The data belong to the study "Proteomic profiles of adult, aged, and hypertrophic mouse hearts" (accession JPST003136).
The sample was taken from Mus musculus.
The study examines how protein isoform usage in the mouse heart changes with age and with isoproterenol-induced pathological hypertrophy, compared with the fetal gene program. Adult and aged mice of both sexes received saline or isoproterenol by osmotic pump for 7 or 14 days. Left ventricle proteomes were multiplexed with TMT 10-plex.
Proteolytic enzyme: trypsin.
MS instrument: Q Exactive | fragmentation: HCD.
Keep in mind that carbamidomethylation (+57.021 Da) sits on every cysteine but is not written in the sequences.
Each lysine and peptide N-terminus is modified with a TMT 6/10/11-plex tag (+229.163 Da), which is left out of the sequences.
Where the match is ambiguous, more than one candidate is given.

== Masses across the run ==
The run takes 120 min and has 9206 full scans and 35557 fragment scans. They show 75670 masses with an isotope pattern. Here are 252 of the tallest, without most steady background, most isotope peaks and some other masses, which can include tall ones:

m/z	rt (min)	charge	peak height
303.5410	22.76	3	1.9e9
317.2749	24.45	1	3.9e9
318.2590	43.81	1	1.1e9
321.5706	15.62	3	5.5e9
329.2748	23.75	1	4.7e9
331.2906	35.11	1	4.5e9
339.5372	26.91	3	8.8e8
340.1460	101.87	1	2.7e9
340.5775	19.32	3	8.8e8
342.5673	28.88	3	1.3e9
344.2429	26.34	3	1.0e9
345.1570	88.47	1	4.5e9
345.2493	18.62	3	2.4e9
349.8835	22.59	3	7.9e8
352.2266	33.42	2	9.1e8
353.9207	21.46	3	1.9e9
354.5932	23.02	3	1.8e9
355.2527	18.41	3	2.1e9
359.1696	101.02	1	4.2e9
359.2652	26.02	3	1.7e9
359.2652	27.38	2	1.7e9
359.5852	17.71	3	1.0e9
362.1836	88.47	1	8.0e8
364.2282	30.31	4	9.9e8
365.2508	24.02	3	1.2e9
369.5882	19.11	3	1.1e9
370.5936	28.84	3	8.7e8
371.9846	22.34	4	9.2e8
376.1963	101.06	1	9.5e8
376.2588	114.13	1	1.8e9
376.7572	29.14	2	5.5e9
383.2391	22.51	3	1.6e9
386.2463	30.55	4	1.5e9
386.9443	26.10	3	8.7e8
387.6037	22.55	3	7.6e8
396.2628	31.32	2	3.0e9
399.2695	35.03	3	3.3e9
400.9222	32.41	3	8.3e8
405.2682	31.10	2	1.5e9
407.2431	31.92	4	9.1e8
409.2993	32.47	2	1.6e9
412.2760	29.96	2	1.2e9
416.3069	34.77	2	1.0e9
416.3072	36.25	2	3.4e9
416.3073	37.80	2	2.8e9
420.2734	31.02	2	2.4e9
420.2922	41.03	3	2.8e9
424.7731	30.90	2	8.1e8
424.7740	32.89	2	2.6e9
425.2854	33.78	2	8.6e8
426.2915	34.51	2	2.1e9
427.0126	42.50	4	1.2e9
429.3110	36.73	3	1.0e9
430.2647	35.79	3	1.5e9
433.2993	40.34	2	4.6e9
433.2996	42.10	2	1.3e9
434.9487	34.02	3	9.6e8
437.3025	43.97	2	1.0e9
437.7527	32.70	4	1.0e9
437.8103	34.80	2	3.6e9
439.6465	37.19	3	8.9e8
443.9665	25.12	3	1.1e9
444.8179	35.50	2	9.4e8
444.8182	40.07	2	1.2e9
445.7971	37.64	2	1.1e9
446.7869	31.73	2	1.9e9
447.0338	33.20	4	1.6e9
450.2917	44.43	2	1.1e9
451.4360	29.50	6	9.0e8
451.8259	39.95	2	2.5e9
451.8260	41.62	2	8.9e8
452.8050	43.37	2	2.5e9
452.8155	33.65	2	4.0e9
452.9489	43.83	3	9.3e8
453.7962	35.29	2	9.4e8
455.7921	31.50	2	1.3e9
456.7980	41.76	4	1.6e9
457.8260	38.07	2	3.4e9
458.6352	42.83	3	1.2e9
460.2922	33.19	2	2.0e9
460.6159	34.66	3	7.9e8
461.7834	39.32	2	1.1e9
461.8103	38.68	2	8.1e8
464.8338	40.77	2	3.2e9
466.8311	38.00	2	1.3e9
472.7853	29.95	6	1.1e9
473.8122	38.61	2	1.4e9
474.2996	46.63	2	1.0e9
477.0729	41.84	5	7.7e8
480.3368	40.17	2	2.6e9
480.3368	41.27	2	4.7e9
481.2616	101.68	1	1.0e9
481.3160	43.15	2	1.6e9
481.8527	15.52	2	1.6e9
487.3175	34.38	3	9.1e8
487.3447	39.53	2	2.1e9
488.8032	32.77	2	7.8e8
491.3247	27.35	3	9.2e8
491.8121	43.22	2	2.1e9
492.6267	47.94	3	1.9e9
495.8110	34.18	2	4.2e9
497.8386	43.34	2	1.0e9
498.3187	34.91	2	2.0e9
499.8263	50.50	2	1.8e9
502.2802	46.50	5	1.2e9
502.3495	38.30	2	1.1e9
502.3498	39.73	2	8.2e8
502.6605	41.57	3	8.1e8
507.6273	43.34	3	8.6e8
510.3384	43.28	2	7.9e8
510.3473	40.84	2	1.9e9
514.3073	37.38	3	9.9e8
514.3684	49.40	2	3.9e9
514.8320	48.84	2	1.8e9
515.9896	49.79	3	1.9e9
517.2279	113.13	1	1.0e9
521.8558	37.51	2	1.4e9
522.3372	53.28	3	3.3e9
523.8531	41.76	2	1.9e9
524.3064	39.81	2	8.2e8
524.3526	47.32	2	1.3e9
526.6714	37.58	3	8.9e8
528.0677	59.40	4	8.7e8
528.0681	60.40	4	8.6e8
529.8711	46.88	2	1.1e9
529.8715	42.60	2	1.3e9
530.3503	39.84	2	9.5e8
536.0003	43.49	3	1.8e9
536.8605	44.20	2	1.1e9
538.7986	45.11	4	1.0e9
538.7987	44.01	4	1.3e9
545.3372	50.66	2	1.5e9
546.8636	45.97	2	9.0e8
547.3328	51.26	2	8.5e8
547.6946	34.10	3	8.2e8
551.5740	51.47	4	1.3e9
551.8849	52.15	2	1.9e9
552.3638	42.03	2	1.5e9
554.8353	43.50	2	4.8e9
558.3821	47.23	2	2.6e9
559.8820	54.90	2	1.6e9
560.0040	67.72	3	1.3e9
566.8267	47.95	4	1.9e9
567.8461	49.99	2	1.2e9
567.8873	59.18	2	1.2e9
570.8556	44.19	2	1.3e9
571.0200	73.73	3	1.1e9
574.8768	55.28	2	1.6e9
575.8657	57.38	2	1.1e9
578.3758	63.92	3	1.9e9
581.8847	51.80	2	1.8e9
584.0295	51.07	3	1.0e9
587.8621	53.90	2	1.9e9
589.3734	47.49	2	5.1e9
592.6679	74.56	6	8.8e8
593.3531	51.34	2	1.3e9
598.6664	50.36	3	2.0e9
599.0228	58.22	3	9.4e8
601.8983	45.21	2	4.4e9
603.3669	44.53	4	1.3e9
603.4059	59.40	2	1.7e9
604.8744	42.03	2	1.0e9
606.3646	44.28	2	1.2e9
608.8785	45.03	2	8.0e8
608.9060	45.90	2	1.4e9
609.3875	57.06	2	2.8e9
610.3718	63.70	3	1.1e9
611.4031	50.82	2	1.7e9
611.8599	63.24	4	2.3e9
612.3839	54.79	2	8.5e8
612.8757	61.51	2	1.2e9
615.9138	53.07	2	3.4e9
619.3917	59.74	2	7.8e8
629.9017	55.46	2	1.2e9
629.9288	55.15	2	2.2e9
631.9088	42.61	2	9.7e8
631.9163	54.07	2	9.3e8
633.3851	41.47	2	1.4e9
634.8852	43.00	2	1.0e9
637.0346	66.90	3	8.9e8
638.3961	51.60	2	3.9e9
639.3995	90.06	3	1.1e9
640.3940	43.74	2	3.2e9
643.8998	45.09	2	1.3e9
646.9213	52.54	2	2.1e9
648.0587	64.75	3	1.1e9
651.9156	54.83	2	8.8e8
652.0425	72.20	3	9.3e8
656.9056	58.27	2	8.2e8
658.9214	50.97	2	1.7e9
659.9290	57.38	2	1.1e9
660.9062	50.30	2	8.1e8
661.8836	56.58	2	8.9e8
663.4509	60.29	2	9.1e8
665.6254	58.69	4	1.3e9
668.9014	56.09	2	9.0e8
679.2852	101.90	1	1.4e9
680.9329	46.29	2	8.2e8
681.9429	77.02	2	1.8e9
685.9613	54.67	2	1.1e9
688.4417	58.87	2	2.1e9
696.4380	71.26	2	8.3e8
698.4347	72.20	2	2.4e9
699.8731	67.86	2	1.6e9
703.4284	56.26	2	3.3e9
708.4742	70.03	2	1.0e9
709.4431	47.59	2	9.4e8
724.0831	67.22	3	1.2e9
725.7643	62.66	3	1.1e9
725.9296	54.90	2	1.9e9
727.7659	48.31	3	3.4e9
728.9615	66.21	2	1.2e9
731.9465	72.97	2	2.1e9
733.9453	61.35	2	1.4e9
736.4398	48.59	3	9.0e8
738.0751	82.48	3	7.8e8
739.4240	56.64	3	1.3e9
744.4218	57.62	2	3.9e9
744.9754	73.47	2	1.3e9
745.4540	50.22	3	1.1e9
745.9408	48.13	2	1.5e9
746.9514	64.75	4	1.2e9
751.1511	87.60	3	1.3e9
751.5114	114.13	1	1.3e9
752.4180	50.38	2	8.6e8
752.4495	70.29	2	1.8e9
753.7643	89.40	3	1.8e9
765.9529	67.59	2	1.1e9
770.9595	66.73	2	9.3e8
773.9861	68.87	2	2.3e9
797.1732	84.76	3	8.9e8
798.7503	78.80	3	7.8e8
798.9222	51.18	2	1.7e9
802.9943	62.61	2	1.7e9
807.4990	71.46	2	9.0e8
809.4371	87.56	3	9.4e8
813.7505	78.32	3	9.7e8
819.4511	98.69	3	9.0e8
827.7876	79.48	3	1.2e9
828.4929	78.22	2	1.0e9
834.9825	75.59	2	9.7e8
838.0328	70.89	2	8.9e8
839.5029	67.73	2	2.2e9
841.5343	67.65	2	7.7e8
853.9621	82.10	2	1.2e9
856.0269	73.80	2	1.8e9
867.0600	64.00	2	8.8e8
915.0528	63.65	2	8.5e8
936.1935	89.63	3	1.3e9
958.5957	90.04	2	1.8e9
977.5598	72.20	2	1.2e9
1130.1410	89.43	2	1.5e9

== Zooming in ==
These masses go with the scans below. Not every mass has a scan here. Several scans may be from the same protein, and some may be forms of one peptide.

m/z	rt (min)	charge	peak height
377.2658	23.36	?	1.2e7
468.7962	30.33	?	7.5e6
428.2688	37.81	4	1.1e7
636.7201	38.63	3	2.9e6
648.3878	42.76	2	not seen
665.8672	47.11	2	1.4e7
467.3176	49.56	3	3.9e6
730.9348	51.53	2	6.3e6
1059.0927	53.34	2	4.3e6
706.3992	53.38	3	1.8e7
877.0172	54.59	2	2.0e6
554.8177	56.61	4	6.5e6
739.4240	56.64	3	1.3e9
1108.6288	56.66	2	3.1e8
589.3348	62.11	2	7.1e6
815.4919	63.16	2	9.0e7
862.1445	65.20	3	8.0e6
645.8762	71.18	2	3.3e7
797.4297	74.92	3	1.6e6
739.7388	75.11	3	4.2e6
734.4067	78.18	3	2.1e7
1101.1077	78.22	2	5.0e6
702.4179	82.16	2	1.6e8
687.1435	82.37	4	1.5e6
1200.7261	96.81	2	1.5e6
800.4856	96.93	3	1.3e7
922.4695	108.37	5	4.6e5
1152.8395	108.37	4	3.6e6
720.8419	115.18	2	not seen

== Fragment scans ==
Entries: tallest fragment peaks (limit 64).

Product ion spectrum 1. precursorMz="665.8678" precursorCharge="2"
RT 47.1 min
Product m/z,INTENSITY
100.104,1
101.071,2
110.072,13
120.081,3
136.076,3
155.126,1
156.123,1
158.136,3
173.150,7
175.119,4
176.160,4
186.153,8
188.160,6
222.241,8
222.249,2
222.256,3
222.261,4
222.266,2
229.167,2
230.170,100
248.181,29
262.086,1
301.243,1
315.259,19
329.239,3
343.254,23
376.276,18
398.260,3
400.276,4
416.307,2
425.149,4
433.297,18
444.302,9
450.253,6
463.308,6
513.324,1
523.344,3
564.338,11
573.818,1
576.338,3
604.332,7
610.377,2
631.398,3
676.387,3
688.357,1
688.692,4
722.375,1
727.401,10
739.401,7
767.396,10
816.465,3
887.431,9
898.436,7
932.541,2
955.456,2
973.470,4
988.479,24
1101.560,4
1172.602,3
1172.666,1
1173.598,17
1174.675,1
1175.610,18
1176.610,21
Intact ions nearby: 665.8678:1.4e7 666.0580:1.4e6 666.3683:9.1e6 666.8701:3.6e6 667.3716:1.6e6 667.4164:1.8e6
Peak annotations: [(376.276, "y1 +K"), (433.297, "y2 +G"), (564.338, "y3 +M"), (727.401, "y4 +Y"), (887.431, "y5 +C"), (988.479, "y6 +T"), (343.254, "b1 +I"), (444.302, "b2 +T"), (604.332, "b3 +C"), (767.396, "b4 +Y"), (898.436, "b5 +M"), (955.456, "b6 +G"), (315.259, "a1"), (416.307, "a2"), (576.338, "a3"), (739.401, "a4"), (425.149, "int. TCY"), (136.076, "Y immonium"), (230.170, "cleaved tag")]
Ranked matches:
#1 ITCYMGK - 99%
Source protein: Complement factor H (Cfh, P06909)

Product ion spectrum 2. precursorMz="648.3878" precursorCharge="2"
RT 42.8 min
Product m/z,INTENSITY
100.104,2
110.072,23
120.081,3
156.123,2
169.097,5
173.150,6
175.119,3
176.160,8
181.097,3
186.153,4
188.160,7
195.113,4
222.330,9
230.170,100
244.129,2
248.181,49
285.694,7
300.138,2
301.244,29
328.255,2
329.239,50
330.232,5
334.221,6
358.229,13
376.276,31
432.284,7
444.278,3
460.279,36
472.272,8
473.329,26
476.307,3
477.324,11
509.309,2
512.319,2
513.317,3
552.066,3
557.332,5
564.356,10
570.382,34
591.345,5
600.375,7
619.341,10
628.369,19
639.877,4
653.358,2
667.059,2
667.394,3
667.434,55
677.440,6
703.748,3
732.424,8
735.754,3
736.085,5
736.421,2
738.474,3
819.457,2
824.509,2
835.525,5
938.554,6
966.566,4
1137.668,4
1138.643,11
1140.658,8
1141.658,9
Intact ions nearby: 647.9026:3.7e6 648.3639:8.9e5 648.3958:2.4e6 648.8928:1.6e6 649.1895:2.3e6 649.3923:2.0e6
Peak annotations: [(376.276, "y1 +K"), (477.324, "y2 +T"), (564.356, "y3 +S"), (677.440, "y4 +L"), (824.509, "y5 +F"), (938.554, "y6 +N"), (358.229, "b1 +Q"), (472.272, "b2 +N"), (619.341, "b3 +F"), (732.424, "b4 +L"), (819.457, "b5 +S"), (330.232, "a1"), (444.278, "a2"), (591.345, "a3"), (639.877, "p-NH3++"), (120.081, "F immonium"), (230.170, "cleaved tag")]
Ranked matches:
#1 QNFLSTK - 99%
Source protein: Large ribosomal subunit protein uL1m (Mrpl1, Q99N96)
Likely co-fragmented peptide: VMPAPPPK (2+, m/z 647.90): b2 460.279, y2 473.329, b3 557.332, y3 570.382, b4 628.369, y4 667.434, y5 738.474, y6 835.525, y7 966.566

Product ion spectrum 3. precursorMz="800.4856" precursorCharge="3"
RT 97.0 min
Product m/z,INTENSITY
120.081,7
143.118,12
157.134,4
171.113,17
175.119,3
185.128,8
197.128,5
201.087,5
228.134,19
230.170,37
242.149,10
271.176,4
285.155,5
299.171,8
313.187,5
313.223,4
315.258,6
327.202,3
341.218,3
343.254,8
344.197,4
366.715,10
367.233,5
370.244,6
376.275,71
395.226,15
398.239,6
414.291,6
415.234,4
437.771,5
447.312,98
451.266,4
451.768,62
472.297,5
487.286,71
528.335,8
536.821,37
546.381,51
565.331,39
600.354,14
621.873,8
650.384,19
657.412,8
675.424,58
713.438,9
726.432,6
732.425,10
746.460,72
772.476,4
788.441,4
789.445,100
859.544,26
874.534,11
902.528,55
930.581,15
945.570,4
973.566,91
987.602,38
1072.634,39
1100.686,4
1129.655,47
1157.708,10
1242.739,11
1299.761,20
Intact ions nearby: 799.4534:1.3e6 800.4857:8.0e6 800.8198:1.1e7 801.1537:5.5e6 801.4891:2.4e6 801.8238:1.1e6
Peak annotations: [(376.275, "y1 +K"), (447.312, "y2 +A"), (546.381, "y3 +V"), (675.424, "y4 +E"), (746.460, "y5 +A"), (859.544, "y6 +L"), (930.581, "y7 +A"), (987.602, "y8 +G"), (1100.686, "y9 +I"), (1157.708, "y10 +G"), (343.254, "b1 +L"), (414.291, "b2 +A"), (528.335, "b3 +N"), (732.425, "b5 +FG"), (789.445, "b6 +G"), (902.528, "b7 +L"), (973.566, "b8 +A"), (1072.634, "b9 +V"), (1129.655, "b10 +G"), (1242.739, "b11 +L"), (1299.761, "b12 +G"), (657.412, "y4-H2O"), (315.258, "a1"), (874.534, "a7"), (945.570, "a8"), (143.118, "int. GL-CO"), (157.134, "int. LA-CO"), (171.113, "int. GL"), (185.128, "int. LA"), (201.087, "int. AE"), (228.134, "int. GGL"), (242.149, "int. GLA"), (299.171, "int. GGLA"), (313.187, "int. GALA"), (327.202, "int. VGLG"), (341.218, "int. GLAV"), (120.081, "F immonium"), (230.170, "cleaved tag")]
Ranked matches:
#1 LANFGGLAVGLGIGALAEVAK - 99%
Source protein: Atypical kinase COQ8A, mitochondrial (Coq8a, Q60936)

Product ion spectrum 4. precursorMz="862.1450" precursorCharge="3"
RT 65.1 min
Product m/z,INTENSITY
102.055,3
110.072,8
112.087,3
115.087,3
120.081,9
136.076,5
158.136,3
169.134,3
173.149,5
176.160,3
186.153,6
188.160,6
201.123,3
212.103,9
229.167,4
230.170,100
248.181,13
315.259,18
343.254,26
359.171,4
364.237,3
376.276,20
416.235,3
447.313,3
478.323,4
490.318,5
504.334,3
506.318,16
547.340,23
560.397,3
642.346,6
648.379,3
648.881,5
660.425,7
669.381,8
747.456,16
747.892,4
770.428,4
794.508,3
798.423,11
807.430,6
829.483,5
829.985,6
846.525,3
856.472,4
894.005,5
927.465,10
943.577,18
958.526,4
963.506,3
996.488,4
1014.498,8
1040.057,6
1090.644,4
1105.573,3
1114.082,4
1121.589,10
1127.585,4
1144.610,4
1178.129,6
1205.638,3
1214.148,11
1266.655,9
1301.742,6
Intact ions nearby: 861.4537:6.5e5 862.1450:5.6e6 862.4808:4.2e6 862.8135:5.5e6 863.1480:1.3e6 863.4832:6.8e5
Peak annotations: [(376.276, "y1 +K"), (490.318, "y2 +N"), (547.340, "y3 +G"), (660.425, "y4 +I"), (747.456, "y5 +S"), (846.525, "y6 +V"), (943.577, "y7 +P"), (1090.644, "y8 +F"), (1301.742, "y10 +PN"), (829.483, "y13++ +SLR"), (894.005, "y14++ +E"), (958.526, "y15++ +E"), (1040.057, "y16++ +Y"), (1121.589, "y17++ +Y"), (343.254, "b1 +L"), (506.318, "b2 +Y"), (669.381, "b3 +Y"), (798.423, "b4 +E"), (927.465, "b5 +E"), (1014.498, "b6 +S"), (1127.585, "b7 +L"), (642.346, "b8++ +R"), (747.892, "b10++ +PN"), (996.488, "b6-H2O"), (1266.655, "b8-NH3"), (315.259, "a1"), (478.323, "a2"), (770.428, "a4"), (856.472, "p-NH3+++"), (201.123, "int. SL"), (212.103, "int. PN"), (359.171, "int. PNF"), (102.055, "E immonium"), (112.087, "R-NH3 immonium"), (120.081, "F immonium"), (136.076, "Y immonium"), (230.170, "cleaved tag"), (829.985, "y13++ isotope")]
Ranked matches:
#1 LYYEESLRPNFPVSIGNK - 99%
Source protein: Complement factor H (Cfh, P06909)

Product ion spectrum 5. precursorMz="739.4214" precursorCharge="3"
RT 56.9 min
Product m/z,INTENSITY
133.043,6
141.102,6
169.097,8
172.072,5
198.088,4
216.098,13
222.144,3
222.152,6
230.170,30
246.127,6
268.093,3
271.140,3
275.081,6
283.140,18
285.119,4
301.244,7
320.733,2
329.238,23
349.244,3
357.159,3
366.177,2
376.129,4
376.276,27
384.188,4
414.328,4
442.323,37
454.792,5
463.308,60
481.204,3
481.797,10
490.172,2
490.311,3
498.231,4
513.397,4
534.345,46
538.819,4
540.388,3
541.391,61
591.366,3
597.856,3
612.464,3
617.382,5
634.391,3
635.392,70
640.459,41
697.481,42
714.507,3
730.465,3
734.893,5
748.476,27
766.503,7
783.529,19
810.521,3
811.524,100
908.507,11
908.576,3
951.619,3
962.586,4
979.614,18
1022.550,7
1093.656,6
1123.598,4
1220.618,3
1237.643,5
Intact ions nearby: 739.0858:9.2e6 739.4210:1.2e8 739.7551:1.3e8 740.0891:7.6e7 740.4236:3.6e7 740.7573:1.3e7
Peak annotations: [(376.276, "y1 +K"), (463.308, "y2 +S"), (534.345, "y3 +A"), (635.392, "y4 +T"), (748.476, "y5 +L"), (908.507, "y6 +C"), (1022.550, "y7 +N"), (1123.598, "y8 +T"), (1237.643, "y9 +N"), (329.238, "b1 +V"), (442.323, "b2 +I"), (541.391, "b3 +V"), (640.459, "b4 +V"), (697.481, "b5 +G"), (811.524, "b6 +N"), (908.576, "b7 +P"), (979.614, "b8 +A"), (1093.656, "b9 +N"), (617.382, "y4-H2O"), (730.465, "y5-H2O"), (1220.618, "y9-NH3"), (962.586, "b8-NH3"), (301.244, "a1"), (414.328, "a2"), (513.397, "a3"), (612.464, "a4"), (783.529, "a6"), (951.619, "a8"), (141.102, "int. PA-CO"), (169.097, "int. PA"), (172.072, "int. GN"), (198.088, "int. NT-H2O"), (216.098, "int. NT"), (271.140, "int. VGN"), (275.081, "int. NC"), (283.140, "int. NPA"), (376.129, "int. TNC"), (384.188, "int. PANT"), (490.172, "int. NTNC"), (498.231, "int. PANTN"), (133.043, "C(cam) immonium"), (230.170, "cleaved tag")]
Ranked matches:
#1 VIVVGNPANTNCLTASK - 99%
Source protein: Malate dehydrogenase, cytoplasmic (Mdh1, P14152)

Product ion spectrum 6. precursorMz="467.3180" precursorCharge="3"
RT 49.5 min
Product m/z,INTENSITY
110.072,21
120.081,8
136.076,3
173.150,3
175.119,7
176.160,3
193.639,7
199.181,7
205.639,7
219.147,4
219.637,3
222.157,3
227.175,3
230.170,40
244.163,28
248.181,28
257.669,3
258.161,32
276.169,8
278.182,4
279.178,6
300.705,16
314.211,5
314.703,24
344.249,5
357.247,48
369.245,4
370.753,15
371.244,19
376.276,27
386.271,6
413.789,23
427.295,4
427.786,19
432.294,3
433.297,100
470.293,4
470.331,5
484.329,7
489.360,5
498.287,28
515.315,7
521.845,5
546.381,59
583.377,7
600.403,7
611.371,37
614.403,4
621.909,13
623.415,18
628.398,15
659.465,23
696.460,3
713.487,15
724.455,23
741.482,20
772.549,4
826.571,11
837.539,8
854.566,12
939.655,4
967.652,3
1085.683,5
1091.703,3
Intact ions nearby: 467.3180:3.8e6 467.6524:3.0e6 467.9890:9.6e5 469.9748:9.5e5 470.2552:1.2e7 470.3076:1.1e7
Peak annotations: [(376.276, "y1 +K"), (433.297, "y2 +G"), (546.381, "y3 +L"), (659.465, "y4 +L"), (772.549, "y5 +I"), (386.271, "b1 +R"), (193.639, "b1++"), (515.315, "b2 +E"), (258.161, "b2++"), (628.398, "b3 +L"), (314.703, "b3++"), (741.482, "b4 +I"), (371.244, "b4++"), (854.566, "b5 +L"), (427.786, "b5++"), (967.652, "b6 +L"), (484.329, "b6++"), (498.287, "b2-NH3"), (611.371, "b3-NH3"), (724.455, "b4-NH3"), (837.539, "b5-NH3"), (600.403, "a3"), (713.487, "a4"), (826.571, "a5"), (939.655, "a6"), (199.181, "int. LI-CO"), (227.175, "int. LI"), (230.170, "cleaved tag")]
Ranked matches:
#1 RELILLGK - 99%
Source protein: Transcription factor A, mitochondrial (Tfam, P40630)

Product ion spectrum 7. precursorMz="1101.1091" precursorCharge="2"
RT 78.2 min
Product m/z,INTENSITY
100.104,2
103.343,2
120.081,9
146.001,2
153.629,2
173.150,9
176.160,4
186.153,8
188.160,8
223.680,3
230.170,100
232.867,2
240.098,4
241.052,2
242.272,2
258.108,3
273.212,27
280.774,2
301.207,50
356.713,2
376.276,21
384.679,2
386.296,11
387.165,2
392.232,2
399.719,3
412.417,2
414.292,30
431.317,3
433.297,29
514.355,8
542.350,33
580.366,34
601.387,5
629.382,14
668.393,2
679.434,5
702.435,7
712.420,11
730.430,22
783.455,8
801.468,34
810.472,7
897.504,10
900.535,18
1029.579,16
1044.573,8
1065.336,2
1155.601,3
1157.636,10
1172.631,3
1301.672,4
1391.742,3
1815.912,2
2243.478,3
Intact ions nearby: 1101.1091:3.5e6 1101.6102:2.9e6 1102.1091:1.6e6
Peak annotations: [(376.276, "y1 +K"), (433.297, "y2 +G"), (580.366, "y3 +F"), (679.434, "y4 +V"), (810.472, "y5 +M"), (897.504, "y6 +S"), (1044.573, "y7 +F"), (1172.631, "y8 +Q"), (1301.672, "y9 +E"), (301.207, "b1 +A"), (414.292, "b2 +L"), (542.350, "b3 +Q"), (629.382, "b4 +S"), (730.430, "b5 +T"), (801.468, "b6 +A"), (900.535, "b7 +V"), (1029.579, "b8 +E"), (1157.636, "b9 +Q"), (1391.742, "b11 +FS"), (1155.601, "y8-NH3"), (712.420, "b5-H2O"), (783.455, "b6-H2O"), (273.212, "a1"), (386.296, "a2"), (514.355, "a3"), (601.387, "a4"), (702.435, "a5"), (240.098, "int. EQ-H2O"), (258.108, "int. EQ"), (120.081, "F immonium"), (230.170, "cleaved tag")]
Ranked matches:
#1 ALQSTAVEQFSMVFGK - 99%
Source protein: Atypical kinase COQ8A, mitochondrial (Coq8a, Q60936)

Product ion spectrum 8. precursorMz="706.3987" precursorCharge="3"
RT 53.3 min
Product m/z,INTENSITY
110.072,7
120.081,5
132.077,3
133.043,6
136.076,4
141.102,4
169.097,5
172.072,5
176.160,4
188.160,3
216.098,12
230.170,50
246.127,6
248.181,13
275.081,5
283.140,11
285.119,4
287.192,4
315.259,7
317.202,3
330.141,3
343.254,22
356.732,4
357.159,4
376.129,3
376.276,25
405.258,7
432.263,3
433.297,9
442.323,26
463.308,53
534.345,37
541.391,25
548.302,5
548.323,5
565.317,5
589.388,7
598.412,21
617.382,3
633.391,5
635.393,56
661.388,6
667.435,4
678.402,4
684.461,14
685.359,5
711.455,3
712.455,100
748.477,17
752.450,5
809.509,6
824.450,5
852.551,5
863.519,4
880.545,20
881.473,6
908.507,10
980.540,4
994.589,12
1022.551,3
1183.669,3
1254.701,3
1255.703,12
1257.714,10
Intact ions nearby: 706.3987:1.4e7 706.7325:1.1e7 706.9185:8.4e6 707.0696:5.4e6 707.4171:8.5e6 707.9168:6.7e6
Relative to scan 5, the neutral mass is about 99.07 Da lighter. Shared peaks include that scan's y1, y2, y3, y4, y5, y6 and y7. Shifted by that mass: that scan's b2 to 343.254 (b1 here), b3 to 442.323 (b2 here), b4 to 541.391 (b3 here), b5 to 598.412 (b4 here), b6 to 712.455 (b5 here).
Peak annotations: [(376.276, "y1 +K"), (463.308, "y2 +S"), (534.345, "y3 +A"), (635.393, "y4 +T"), (748.477, "y5 +L"), (908.507, "y6 +C"), (1022.551, "y7 +N"), (343.254, "b1 +I"), (442.323, "b2 +V"), (541.391, "b3 +V"), (598.412, "b4 +G"), (712.455, "b5 +N"), (809.509, "b6 +P"), (880.545, "b7 +A"), (994.589, "b8 +N"), (617.382, "y4-H2O"), (863.519, "b7-NH3"), (315.259, "a1"), (684.461, "a5"), (852.551, "a7"), (141.102, "int. PA-CO"), (169.097, "int. PA"), (172.072, "int. GN"), (216.098, "int. NT"), (275.081, "int. NC"), (283.140, "int. NPA"), (330.141, "int. NTN"), (376.129, "int. TNC"), (133.043, "C(cam) immonium"), (230.170, "cleaved tag")]
Ranked matches:
#1 IVVGNPANTNCLTASK - 99%
Source protein: Malate dehydrogenase, cytoplasmic (Mdh1, P14152)

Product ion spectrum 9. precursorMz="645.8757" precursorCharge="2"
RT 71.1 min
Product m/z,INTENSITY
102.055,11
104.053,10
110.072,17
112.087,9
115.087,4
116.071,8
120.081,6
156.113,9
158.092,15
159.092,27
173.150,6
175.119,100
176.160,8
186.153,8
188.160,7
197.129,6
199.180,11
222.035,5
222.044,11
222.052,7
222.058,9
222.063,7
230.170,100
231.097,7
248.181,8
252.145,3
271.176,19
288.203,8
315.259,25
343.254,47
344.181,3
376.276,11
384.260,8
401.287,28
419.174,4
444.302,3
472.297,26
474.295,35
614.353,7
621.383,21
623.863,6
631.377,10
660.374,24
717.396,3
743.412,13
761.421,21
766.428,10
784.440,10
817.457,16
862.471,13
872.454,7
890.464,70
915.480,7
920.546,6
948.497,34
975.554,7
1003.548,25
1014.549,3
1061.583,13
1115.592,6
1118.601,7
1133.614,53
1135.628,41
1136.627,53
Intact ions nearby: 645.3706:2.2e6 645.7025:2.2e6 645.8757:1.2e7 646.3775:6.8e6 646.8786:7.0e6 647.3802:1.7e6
Peak annotations: [(175.119, "y1 +R"), (288.203, "y2 +I"), (401.287, "y3 +L"), (631.377, "y5 +TE"), (817.457, "y6 +W"), (948.497, "y7 +M"), (343.254, "b1 +L"), (474.295, "b2 +M"), (660.374, "b3 +W"), (761.421, "b4 +T"), (890.464, "b5 +E"), (1003.548, "b6 +L"), (158.092, "y1-NH3"), (271.176, "y2-NH3"), (384.260, "y3-NH3"), (614.353, "y5-NH3"), (743.412, "b4-H2O"), (872.454, "b5-H2O"), (315.259, "a1"), (862.471, "a5"), (975.554, "a6"), (231.097, "int. TE"), (344.181, "int. TEL"), (419.174, "int. MWT"), (102.055, "E immonium"), (104.053, "M immonium"), (112.087, "R-NH3 immonium"), (159.092, "W immonium"), (230.170, "cleaved tag")]
Ranked matches:
#1 LMWTELIR - 99%
Source protein: NADH dehydrogenase [ubiquinone] iron-sulfur protein 8, mitochondrial (Ndufs8, Q8K3J1)

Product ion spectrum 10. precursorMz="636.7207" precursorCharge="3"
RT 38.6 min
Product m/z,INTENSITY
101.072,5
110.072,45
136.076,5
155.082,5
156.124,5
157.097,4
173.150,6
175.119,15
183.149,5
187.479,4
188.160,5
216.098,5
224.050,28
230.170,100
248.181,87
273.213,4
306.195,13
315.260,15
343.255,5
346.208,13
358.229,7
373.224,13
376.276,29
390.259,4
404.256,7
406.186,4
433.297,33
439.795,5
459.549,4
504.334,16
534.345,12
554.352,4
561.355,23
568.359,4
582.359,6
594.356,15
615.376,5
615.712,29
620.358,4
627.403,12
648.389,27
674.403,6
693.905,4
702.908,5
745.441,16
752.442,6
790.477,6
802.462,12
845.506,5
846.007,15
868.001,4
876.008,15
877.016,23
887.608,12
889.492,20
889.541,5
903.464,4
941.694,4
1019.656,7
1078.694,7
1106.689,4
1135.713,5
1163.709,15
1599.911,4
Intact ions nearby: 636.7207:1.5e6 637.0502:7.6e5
Peak annotations: [(376.276, "y1 +K"), (433.297, "y2 +G"), (504.334, "y3 +A"), (561.355, "y4 +G"), (648.389, "y5 +S"), (745.441, "y6 +P"), (373.224, "y6++"), (802.462, "y7 +G"), (889.492, "y8 +S"), (358.229, "b2 +AG"), (306.195, "b4++ +PR"), (404.256, "b6++ +PV"), (1019.656, "b8 +VL"), (1106.689, "b9 +S"), (1163.709, "b10 +G"), (582.359, "b10++"), (674.403, "b12++ +PS"), (702.908, "b13++ +G"), (594.356, "b4-NH3"), (346.208, "b5-NH3++"), (790.477, "b6-NH3"), (889.541, "b7-NH3"), (693.905, "b13-H2O++"), (273.213, "a1"), (1078.694, "a9"), (1135.713, "a10"), (216.098, "int. SGA"), (230.170, "cleaved tag")]
Ranked matches:
#1 AGPRPVVLSGPSGAGK - 99%
Source protein: Guanylate kinase (Guk1, Q64520)

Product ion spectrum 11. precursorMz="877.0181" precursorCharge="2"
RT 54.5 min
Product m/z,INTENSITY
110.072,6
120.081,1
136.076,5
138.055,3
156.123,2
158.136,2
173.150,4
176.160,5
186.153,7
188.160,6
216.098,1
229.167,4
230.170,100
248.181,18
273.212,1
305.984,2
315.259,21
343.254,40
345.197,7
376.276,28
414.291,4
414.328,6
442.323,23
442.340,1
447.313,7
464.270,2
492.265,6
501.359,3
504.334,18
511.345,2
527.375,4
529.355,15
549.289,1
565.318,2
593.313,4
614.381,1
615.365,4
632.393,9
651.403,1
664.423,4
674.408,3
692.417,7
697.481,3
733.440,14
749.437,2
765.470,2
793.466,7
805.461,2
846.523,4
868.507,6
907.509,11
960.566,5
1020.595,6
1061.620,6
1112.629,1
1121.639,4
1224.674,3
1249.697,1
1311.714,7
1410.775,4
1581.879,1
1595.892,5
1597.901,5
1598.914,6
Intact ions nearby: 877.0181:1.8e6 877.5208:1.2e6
Peak annotations: [(376.276, "y1 +K"), (447.313, "y2 +A"), (504.334, "y3 +G"), (632.393, "y4 +Q"), (733.440, "y5 +T"), (846.523, "y6 +L"), (960.566, "y7 +N"), (1061.620, "y8 +T"), (1224.674, "y9 +Y"), (1311.714, "y10 +S"), (1410.775, "y11 +V"), (343.254, "b1 +L"), (442.323, "b2 +V"), (529.355, "b3 +S"), (692.417, "b4 +Y"), (793.466, "b5 +T"), (907.509, "b6 +N"), (1020.595, "b7 +L"), (1121.639, "b8 +T"), (1249.697, "b9 +Q"), (614.381, "y4-H2O"), (615.365, "y4-NH3"), (511.345, "b3-H2O"), (674.408, "b4-H2O"), (315.259, "a1"), (414.328, "a2"), (501.359, "a3"), (664.423, "a4"), (765.470, "a5"), (868.507, "p-NH3++"), (216.098, "int. TN"), (136.076, "Y immonium"), (230.170, "cleaved tag")]
Ranked matches:
#1 LVSYTNLTQGAK - 99%
Source protein: Solute carrier family 12 member 4 (Slc12a4, Q9JIS8)

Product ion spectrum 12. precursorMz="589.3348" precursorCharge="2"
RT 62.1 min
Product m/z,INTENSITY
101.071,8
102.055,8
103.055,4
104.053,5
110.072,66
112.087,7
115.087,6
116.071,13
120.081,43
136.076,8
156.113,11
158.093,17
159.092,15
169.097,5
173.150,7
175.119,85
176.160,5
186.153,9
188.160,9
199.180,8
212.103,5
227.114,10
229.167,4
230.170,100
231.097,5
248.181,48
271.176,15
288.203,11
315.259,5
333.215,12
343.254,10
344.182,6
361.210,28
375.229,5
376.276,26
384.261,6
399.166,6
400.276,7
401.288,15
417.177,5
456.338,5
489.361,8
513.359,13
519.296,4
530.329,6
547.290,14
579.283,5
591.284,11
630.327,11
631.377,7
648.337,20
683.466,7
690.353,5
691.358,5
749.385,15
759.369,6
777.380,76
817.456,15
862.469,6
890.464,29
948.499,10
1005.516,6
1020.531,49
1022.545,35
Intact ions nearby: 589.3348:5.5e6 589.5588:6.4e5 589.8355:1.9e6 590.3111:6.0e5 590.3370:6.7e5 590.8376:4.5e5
Relative to scan 9, the neutral mass is about 113.08 Da lighter. Shared peaks include scan 9's y1, y2, y3, y5 and y6. Moved by the same mass: that scan's b2 to 361.210 (b1 here), b3 to 547.290 (b2 here), b4 to 648.337 (b3 here), b5 to 777.380 (b4 here), b6 to 890.464 (b5 here).
Peak annotations: [(175.119, "y1 +R"), (288.203, "y2 +I"), (401.288, "y3 +L"), (530.329, "y4 +E"), (631.377, "y5 +T"), (817.456, "y6 +W"), (361.210, "b1 +M"), (547.290, "b2 +W"), (648.337, "b3 +T"), (777.380, "b4 +E"), (890.464, "b5 +L"), (158.093, "y1-NH3"), (271.176, "y2-NH3"), (384.261, "y3-NH3"), (630.327, "b3-H2O"), (759.369, "b4-H2O"), (333.215, "a1"), (519.296, "a2"), (749.385, "a4"), (862.469, "a5"), (344.182, "int. TEL"), (399.166, "int. WTE-H2O"), (417.177, "int. WTE"), (102.055, "E immonium"), (104.053, "M immonium"), (112.087, "R-NH3 immonium"), (159.092, "W immonium"), (230.170, "cleaved tag")]
Ranked matches:
#1 MWTELIR - 99%
Source protein: NADH dehydrogenase [ubiquinone] iron-sulfur protein 8, mitochondrial (Ndufs8, Q8K3J1)

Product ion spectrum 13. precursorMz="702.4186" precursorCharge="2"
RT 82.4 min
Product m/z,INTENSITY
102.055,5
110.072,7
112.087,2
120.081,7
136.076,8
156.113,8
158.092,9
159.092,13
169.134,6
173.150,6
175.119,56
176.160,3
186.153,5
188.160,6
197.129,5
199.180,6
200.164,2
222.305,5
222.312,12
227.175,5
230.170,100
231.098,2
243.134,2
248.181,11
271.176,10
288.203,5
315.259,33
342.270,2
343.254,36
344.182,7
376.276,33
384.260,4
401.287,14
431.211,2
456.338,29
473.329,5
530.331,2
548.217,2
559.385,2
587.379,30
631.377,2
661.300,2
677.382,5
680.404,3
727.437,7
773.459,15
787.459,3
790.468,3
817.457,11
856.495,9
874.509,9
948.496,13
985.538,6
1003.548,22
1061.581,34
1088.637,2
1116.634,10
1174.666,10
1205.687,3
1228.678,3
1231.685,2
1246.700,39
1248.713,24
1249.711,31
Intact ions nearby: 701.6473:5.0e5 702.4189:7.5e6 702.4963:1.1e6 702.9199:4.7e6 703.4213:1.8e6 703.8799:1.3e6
Relative to scan 9, this peptide measures about 113.09 Da heavier. Recurring here: scan 9's b1, y1, y2, y3, y5, y6 and y7. Moved by the same mass: scan 9's b2 to 587.379 (b3 here), b3 to 773.459 (b4 here), b4 to 874.509 (b5 here), b5 to 1003.548 (b6 here), b6 to 1116.634 (b7 here).
Peak annotations: [(175.119, "y1 +R"), (288.203, "y2 +I"), (401.287, "y3 +L"), (530.331, "y4 +E"), (631.377, "y5 +T"), (817.457, "y6 +W"), (948.496, "y7 +M"), (1061.581, "y8 +L"), (343.254, "b1 +I"), (456.338, "b2 +L"), (587.379, "b3 +M"), (773.459, "b4 +W"), (874.509, "b5 +T"), (1003.548, "b6 +E"), (1116.634, "b7 +L"), (158.092, "y1-NH3"), (271.176, "y2-NH3"), (384.260, "y3-NH3"), (856.495, "b5-H2O"), (985.538, "b6-H2O"), (315.259, "a1"), (559.385, "a3"), (1088.637, "a7"), (199.180, "int. LI-CO"), (227.175, "int. LI"), (231.098, "int. TE"), (243.134, "int. EL"), (344.182, "int. TEL"), (431.211, "int. LMW"), (548.217, "int. MWTE"), (102.055, "E immonium"), (112.087, "R-NH3 immonium"), (159.092, "W immonium"), (230.170, "cleaved tag")]
Ranked matches:
#1 ILMWTELIR - 99%
Source protein: NADH dehydrogenase [ubiquinone] iron-sulfur protein 8, mitochondrial (Ndufs8, Q8K3J1)

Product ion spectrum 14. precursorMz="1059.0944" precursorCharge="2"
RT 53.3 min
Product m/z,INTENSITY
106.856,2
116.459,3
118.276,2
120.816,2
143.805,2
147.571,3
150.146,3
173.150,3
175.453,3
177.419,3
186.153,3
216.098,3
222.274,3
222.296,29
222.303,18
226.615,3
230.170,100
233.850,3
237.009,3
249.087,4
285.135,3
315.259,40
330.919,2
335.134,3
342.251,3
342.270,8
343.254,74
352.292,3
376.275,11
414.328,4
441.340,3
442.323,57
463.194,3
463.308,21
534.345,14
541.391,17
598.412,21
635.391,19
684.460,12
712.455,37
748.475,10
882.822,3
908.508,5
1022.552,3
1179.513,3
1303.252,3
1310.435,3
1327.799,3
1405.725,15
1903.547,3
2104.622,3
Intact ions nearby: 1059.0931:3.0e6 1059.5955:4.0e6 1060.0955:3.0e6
The same neutral mass as scan 8, in a different charge state and at about the same time. Shared peaks include scan 8's b5, y1, y2, y3, y4, y5, y6 and y7.
Peak annotations: [(376.275, "y1 +K"), (463.308, "y2 +S"), (534.345, "y3 +A"), (635.391, "y4 +T"), (748.475, "y5 +L"), (908.508, "y6 +C"), (1022.552, "y7 +N"), (1405.725, "y11"), (343.254, "b1 +I"), (442.323, "b2 +V"), (541.391, "b3 +V"), (598.412, "b4 +G"), (712.455, "b5 +N"), (315.259, "a1"), (414.328, "a2"), (684.460, "a5"), (216.098, "int. NT"), (230.170, "cleaved tag")]
Ranked matches:
#1 IVVGNPANTNCLTASK - 99%
Source protein: Malate dehydrogenase, cytoplasmic (Mdh1, P14152)

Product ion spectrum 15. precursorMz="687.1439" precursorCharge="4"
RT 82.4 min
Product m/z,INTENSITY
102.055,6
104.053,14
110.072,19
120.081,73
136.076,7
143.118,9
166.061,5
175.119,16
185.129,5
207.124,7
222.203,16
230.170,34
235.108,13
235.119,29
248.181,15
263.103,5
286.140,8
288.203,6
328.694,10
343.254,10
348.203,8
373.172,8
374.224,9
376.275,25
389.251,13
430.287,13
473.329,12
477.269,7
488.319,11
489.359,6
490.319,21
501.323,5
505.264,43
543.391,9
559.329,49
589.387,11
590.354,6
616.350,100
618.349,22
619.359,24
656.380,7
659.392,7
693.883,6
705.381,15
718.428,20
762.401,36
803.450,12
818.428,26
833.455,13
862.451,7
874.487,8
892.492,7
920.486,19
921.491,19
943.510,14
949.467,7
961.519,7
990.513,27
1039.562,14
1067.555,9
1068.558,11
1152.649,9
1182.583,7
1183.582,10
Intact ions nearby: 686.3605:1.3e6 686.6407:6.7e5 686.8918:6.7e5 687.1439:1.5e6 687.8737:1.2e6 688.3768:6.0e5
Peak annotations: [(376.275, "y1 +K"), (490.319, "y2 +N"), (589.387, "y3 +V"), (718.428, "y4 +E"), (892.492, "y6 +SS"), (1039.562, "y7 +F"), (1152.649, "y8 +L"), (693.883, "y10++ +PH"), (430.287, "b2 +TV"), (559.329, "b3 +E"), (656.380, "b4 +P"), (803.450, "b5 +F"), (874.487, "b6 +A"), (961.519, "b7 +S"), (943.510, "b7-H2O"), (348.203, "int. LPH"), (102.055, "E immonium"), (110.072, "H immonium"), (120.081, "F immonium"), (230.170, "cleaved tag")]
Ranked matches:
#1 TVEPFASVIALPHLFSSEVNK with an M+2 precursor - 99%
Source protein: Large ribosomal subunit protein uL1m (Mrpl1, Q99N96)

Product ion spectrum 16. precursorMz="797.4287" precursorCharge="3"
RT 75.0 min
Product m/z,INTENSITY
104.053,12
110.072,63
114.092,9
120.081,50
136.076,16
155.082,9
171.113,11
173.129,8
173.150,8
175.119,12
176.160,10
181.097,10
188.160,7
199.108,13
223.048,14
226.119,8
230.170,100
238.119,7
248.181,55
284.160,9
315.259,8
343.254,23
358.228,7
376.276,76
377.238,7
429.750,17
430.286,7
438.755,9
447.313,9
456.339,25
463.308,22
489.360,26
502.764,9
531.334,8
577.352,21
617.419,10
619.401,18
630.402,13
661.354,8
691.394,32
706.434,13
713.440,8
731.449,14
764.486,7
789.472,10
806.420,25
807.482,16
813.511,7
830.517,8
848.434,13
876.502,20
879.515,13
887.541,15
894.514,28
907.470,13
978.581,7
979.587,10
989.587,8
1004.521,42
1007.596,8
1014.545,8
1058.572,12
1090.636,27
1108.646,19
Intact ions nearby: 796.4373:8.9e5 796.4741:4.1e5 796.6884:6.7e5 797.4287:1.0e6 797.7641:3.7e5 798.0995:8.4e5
Peak annotations: [(376.276, "y1 +K"), (463.308, "y2 +S"), (577.352, "y3 +N"), (691.394, "y4 +N"), (806.420, "y5 +N(+0.98)"), (907.470, "y6 +T"), (1004.521, "y7 +P"), (502.764, "y7++"), (343.254, "b1 +L"), (456.339, "b2 +I"), (619.401, "b3 +Y"), (706.434, "b4 +S"), (807.482, "b5 +T"), (894.514, "b6 +S"), (1007.596, "b7 +L"), (1108.646, "b8 +T"), (789.472, "b5-H2O"), (876.502, "b6-H2O"), (989.587, "b7-H2O"), (1090.636, "b8-H2O"), (315.259, "a1"), (171.113, "int. PT-CO"), (181.097, "int. PT-H2O"), (199.108, "int. PT"), (104.053, "M immonium"), (120.081, "F immonium"), (136.076, "Y immonium"), (230.170, "cleaved tag")]
Ranked matches:
#1 LIYSTSLTMFPTN(+0.98)NNSK - 95%
Source protein: NADH-ubiquinone oxidoreductase chain 2 (mt-Nd2, P03893)

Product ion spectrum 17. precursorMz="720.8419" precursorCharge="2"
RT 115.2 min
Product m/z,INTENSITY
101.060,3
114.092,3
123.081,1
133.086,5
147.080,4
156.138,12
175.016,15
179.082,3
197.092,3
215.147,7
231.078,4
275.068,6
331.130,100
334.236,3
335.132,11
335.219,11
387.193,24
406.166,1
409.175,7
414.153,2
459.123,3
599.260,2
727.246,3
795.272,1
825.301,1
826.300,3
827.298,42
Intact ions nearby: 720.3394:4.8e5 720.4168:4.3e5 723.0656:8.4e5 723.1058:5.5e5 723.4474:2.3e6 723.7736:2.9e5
Peak annotations: -
Ranked matches: none found

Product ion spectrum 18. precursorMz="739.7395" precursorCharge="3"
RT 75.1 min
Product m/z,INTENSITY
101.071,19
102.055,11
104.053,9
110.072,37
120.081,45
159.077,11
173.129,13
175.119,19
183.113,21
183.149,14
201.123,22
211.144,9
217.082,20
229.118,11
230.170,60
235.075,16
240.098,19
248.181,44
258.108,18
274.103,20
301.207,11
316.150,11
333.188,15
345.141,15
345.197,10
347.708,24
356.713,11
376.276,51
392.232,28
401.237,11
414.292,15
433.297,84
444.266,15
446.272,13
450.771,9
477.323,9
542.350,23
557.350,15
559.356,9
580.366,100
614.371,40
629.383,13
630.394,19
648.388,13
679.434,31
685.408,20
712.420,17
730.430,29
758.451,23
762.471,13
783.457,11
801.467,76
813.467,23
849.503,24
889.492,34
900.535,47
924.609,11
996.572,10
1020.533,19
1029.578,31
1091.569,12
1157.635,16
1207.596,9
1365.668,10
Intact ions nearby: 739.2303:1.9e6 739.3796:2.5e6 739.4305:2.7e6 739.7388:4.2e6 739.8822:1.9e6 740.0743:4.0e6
Against scan 7, this peptide measures about 15.99 Da heavier. The peaks in common include scan 7's b6, b7, b8, b9, y1, y2, y3 and y4.
Peak annotations: [(376.276, "y1 +K"), (433.297, "y2 +G"), (580.366, "y3 +F"), (679.434, "y4 +V"), (301.207, "b1 +A"), (414.292, "b2 +L"), (542.350, "b3 +Q"), (629.383, "b4 +S"), (730.430, "b5 +T"), (801.467, "b6 +A"), (900.535, "b7 +V"), (1029.578, "b8 +E"), (1157.635, "b9 +Q"), (762.471, "y5-CH4SO"), (849.503, "y6-CH4SO"), (996.572, "y7-CH4SO"), (712.420, "b5-H2O"), (783.457, "b6-H2O"), (201.123, "int. VE-CO"), (229.118, "int. VE"), (235.075, "int. SM(+15.99)"), (240.098, "int. EQ-H2O"), (258.108, "int. EQ"), (101.071, "Q immonium"), (102.055, "E immonium"), (104.053, "M immonium"), (120.081, "F immonium"), (230.170, "cleaved tag")]
Ranked matches:
#1 ALQSTAVEQFSM(+15.99)VFGK - 99%
Source protein: Atypical kinase COQ8A, mitochondrial (Coq8a, Q60936)

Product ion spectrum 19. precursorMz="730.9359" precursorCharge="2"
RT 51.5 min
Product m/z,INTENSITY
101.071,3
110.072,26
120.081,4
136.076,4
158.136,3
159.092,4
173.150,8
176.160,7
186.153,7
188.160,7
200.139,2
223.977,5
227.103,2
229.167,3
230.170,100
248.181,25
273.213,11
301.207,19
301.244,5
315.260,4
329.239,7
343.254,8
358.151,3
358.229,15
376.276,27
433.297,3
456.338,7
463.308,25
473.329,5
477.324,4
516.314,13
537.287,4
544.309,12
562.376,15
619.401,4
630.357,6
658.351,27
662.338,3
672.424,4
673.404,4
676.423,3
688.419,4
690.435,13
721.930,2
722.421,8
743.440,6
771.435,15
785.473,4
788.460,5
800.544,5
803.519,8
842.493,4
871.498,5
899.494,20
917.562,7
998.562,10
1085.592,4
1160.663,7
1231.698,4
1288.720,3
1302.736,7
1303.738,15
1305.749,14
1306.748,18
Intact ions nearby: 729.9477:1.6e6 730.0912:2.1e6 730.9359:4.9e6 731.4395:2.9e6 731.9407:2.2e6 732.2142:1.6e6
Peak annotations: [(376.276, "y1 +K"), (463.308, "y2 +S"), (562.376, "y3 +V"), (690.435, "y4 +Q"), (803.519, "y5 +L"), (917.562, "y6 +N"), (1160.663, "y8 +GW"), (301.207, "b1 +A"), (358.229, "b2 +G"), (544.309, "b3 +W"), (658.351, "b4 +N"), (771.435, "b5 +L"), (899.494, "b6 +Q"), (998.562, "b7 +V"), (1085.592, "b8 +S"), (672.424, "y4-H2O"), (673.404, "y4-NH3"), (273.213, "a1"), (516.314, "a3"), (630.357, "a4"), (743.440, "a5"), (871.498, "a6"), (721.930, "p-H2O++"), (722.421, "p-NH3++"), (358.151, "int. GWN"), (101.071, "Q immonium"), (159.092, "W immonium"), (230.170, "cleaved tag")]
Ranked matches:
#1 AGWNLQVSK - 99%
Source protein: CD5 antigen-like (Cd5l, Q9QWK4)

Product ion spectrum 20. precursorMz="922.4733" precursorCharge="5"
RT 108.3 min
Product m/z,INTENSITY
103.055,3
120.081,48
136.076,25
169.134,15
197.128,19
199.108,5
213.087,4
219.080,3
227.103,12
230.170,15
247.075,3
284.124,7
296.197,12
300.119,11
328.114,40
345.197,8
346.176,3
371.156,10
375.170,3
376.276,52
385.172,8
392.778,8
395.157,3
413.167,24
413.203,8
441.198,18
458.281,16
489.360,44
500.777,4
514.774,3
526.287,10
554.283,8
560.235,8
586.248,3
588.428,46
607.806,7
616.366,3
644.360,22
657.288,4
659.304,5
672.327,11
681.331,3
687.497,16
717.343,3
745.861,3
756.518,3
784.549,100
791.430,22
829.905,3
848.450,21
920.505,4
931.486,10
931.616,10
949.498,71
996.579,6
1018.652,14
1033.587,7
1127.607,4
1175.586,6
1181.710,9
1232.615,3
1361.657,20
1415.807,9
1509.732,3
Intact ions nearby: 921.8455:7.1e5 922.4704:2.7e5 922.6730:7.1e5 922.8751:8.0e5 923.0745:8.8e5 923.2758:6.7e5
Peak annotations: [(376.276, "y1 +K"), (489.360, "y2 +I"), (588.428, "y3 +V"), (687.497, "y4 +V"), (784.549, "y5 +P"), (392.778, "y5++"), (931.616, "y6 +F"), (1018.652, "y7 +S"), (1181.710, "y8 +Y"), (345.197, "b1 +D"), (458.281, "b2 +I"), (644.360, "b3 +W"), (791.430, "b4 +F"), (848.450, "b5 +G"), (949.498, "b6 +T"), (1175.586, "b8 +PE"), (1232.615, "b9 +G"), (1361.657, "b10 +E"), (931.486, "b6-H2O"), (616.366, "a3"), (169.134, "int. VP-CO"), (197.128, "int. VP"), (199.108, "int. TP"), (213.087, "int. PD"), (219.080, "int. SM"), (227.103, "int. PE"), (284.124, "int. PEG"), (296.197, "int. PVV"), (328.114, "int. PDD"), (375.170, "int. VSMG"), (385.172, "int. GTPE"), (413.167, "int. PEGE"), (441.198, "int. PDDL"), (554.283, "int. PDDLL"), (560.235, "int. PEGEF"), (659.304, "int. PEGEFV"), (717.343, "int. PDDLLY"), (120.081, "F immonium"), (136.076, "Y immonium"), (230.170, "cleaved tag")]
Ranked matches:
#1 DIWFGTPEGEFVSMGVISDGNSYGVPDDLLYSFPVVIK - 90%
Source protein: Malate dehydrogenase, cytoplasmic (Mdh1, P14152)

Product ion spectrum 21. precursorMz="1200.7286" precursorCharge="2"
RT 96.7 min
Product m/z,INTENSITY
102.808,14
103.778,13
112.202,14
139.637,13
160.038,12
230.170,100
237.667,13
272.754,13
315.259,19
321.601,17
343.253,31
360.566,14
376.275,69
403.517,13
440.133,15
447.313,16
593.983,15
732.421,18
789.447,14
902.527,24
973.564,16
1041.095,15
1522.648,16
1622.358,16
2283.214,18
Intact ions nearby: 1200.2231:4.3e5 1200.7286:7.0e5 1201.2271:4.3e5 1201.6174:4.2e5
Peak annotations: [(376.275, "y1 +K"), (447.313, "y2 +A"), (343.253, "b1 +L"), (732.421, "b5"), (789.447, "b6 +G"), (902.527, "b7 +L"), (973.564, "b8 +A"), (315.259, "a1"), (230.170, "cleaved tag")]
Ranked matches:
#1 LANFGGLAVGLGIGALAEVAK with an M+1 precursor - 90%
Source protein: Atypical kinase COQ8A, mitochondrial (Coq8a, Q60936)

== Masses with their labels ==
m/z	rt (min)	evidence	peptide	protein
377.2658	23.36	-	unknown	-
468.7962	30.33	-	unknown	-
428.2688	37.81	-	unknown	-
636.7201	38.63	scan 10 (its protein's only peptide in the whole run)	AGPRPVVLSGPSGAGK	Guk1 (rests on one peptide)
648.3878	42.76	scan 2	QNFLSTK	Mrpl1
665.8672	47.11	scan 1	ITCYMGK	Cfh
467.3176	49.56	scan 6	RELILLGK	Tfam
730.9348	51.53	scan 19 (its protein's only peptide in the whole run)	AGWNLQVSK	Cd5l (rests on one peptide)
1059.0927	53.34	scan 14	IVVGNPANTNCLTASK	Mdh1
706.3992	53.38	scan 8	IVVGNPANTNCLTASK	Mdh1
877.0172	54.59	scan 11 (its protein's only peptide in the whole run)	LVSYTNLTQGAK	Slc12a4 (rests on one peptide)
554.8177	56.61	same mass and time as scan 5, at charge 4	VIVVGNPANTNCLTASK	Mdh1
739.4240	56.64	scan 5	VIVVGNPANTNCLTASK	Mdh1
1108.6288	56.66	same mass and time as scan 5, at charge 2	VIVVGNPANTNCLTASK	Mdh1
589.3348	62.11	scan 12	MWTELIR	Ndufs8
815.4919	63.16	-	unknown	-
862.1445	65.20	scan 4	LYYEESLRPNFPVSIGNK	Cfh
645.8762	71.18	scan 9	LMWTELIR	Ndufs8
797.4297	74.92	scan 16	LIYSTSLTMFPTN(+0.98)NNSK	mt-Nd2
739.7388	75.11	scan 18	ALQSTAVEQFSM(+15.99)VFGK	Coq8a
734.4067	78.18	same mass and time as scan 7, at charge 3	ALQSTAVEQFSMVFGK	Coq8a
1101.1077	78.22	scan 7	ALQSTAVEQFSMVFGK	Coq8a
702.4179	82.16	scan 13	ILMWTELIR	Ndufs8
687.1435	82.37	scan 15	TVEPFASVIALPHLFSSEVNK with an M+2 precursor	Mrpl1
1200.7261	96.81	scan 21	LANFGGLAVGLGIGALAEVAK with an M+1 precursor	Coq8a
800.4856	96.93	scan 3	LANFGGLAVGLGIGALAEVAK	Coq8a
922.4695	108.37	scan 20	DIWFGTPEGEFVSMGVISDGNSYGVPDDLLYSFPVVIK	Mdh1
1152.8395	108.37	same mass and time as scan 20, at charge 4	DIWFGTPEGEFVSMGVISDGNSYGVPDDLLYSFPVVIK	Mdh1
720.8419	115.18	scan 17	unknown	-

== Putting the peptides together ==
- Scans 1 and 4: 2 peptides of Complement factor H (Cfh, P06909). These scans cover residues 335-352 and 918-924 of its 1234 residues.
- Scans 2 and 15: 2 peptides of Large ribosomal subunit protein uL1m (Mrpl1, Q99N96). These scans cover residues 141-161 and 255-261 of its 336 residues.
- Scans 3, 7, 18 and 21: 2 peptides of Atypical kinase COQ8A, mitochondrial (Coq8a, Q60936). These scans cover residues 42-57 and 211-231 of its 645 residues.
- Scans 5, 8, 14 and 20: 3 peptides of Malate dehydrogenase, cytoplasmic (Mdh1, P14152). These scans cover residues 126-142 and 256-293 of its 334 residues.
- Scans 9, 12 and 13: 3 peptides of NADH dehydrogenase [ubiquinone] iron-sulfur protein 8, mitochondrial (Ndufs8, Q8K3J1). These scans cover residues 60-68 of its 212 residues.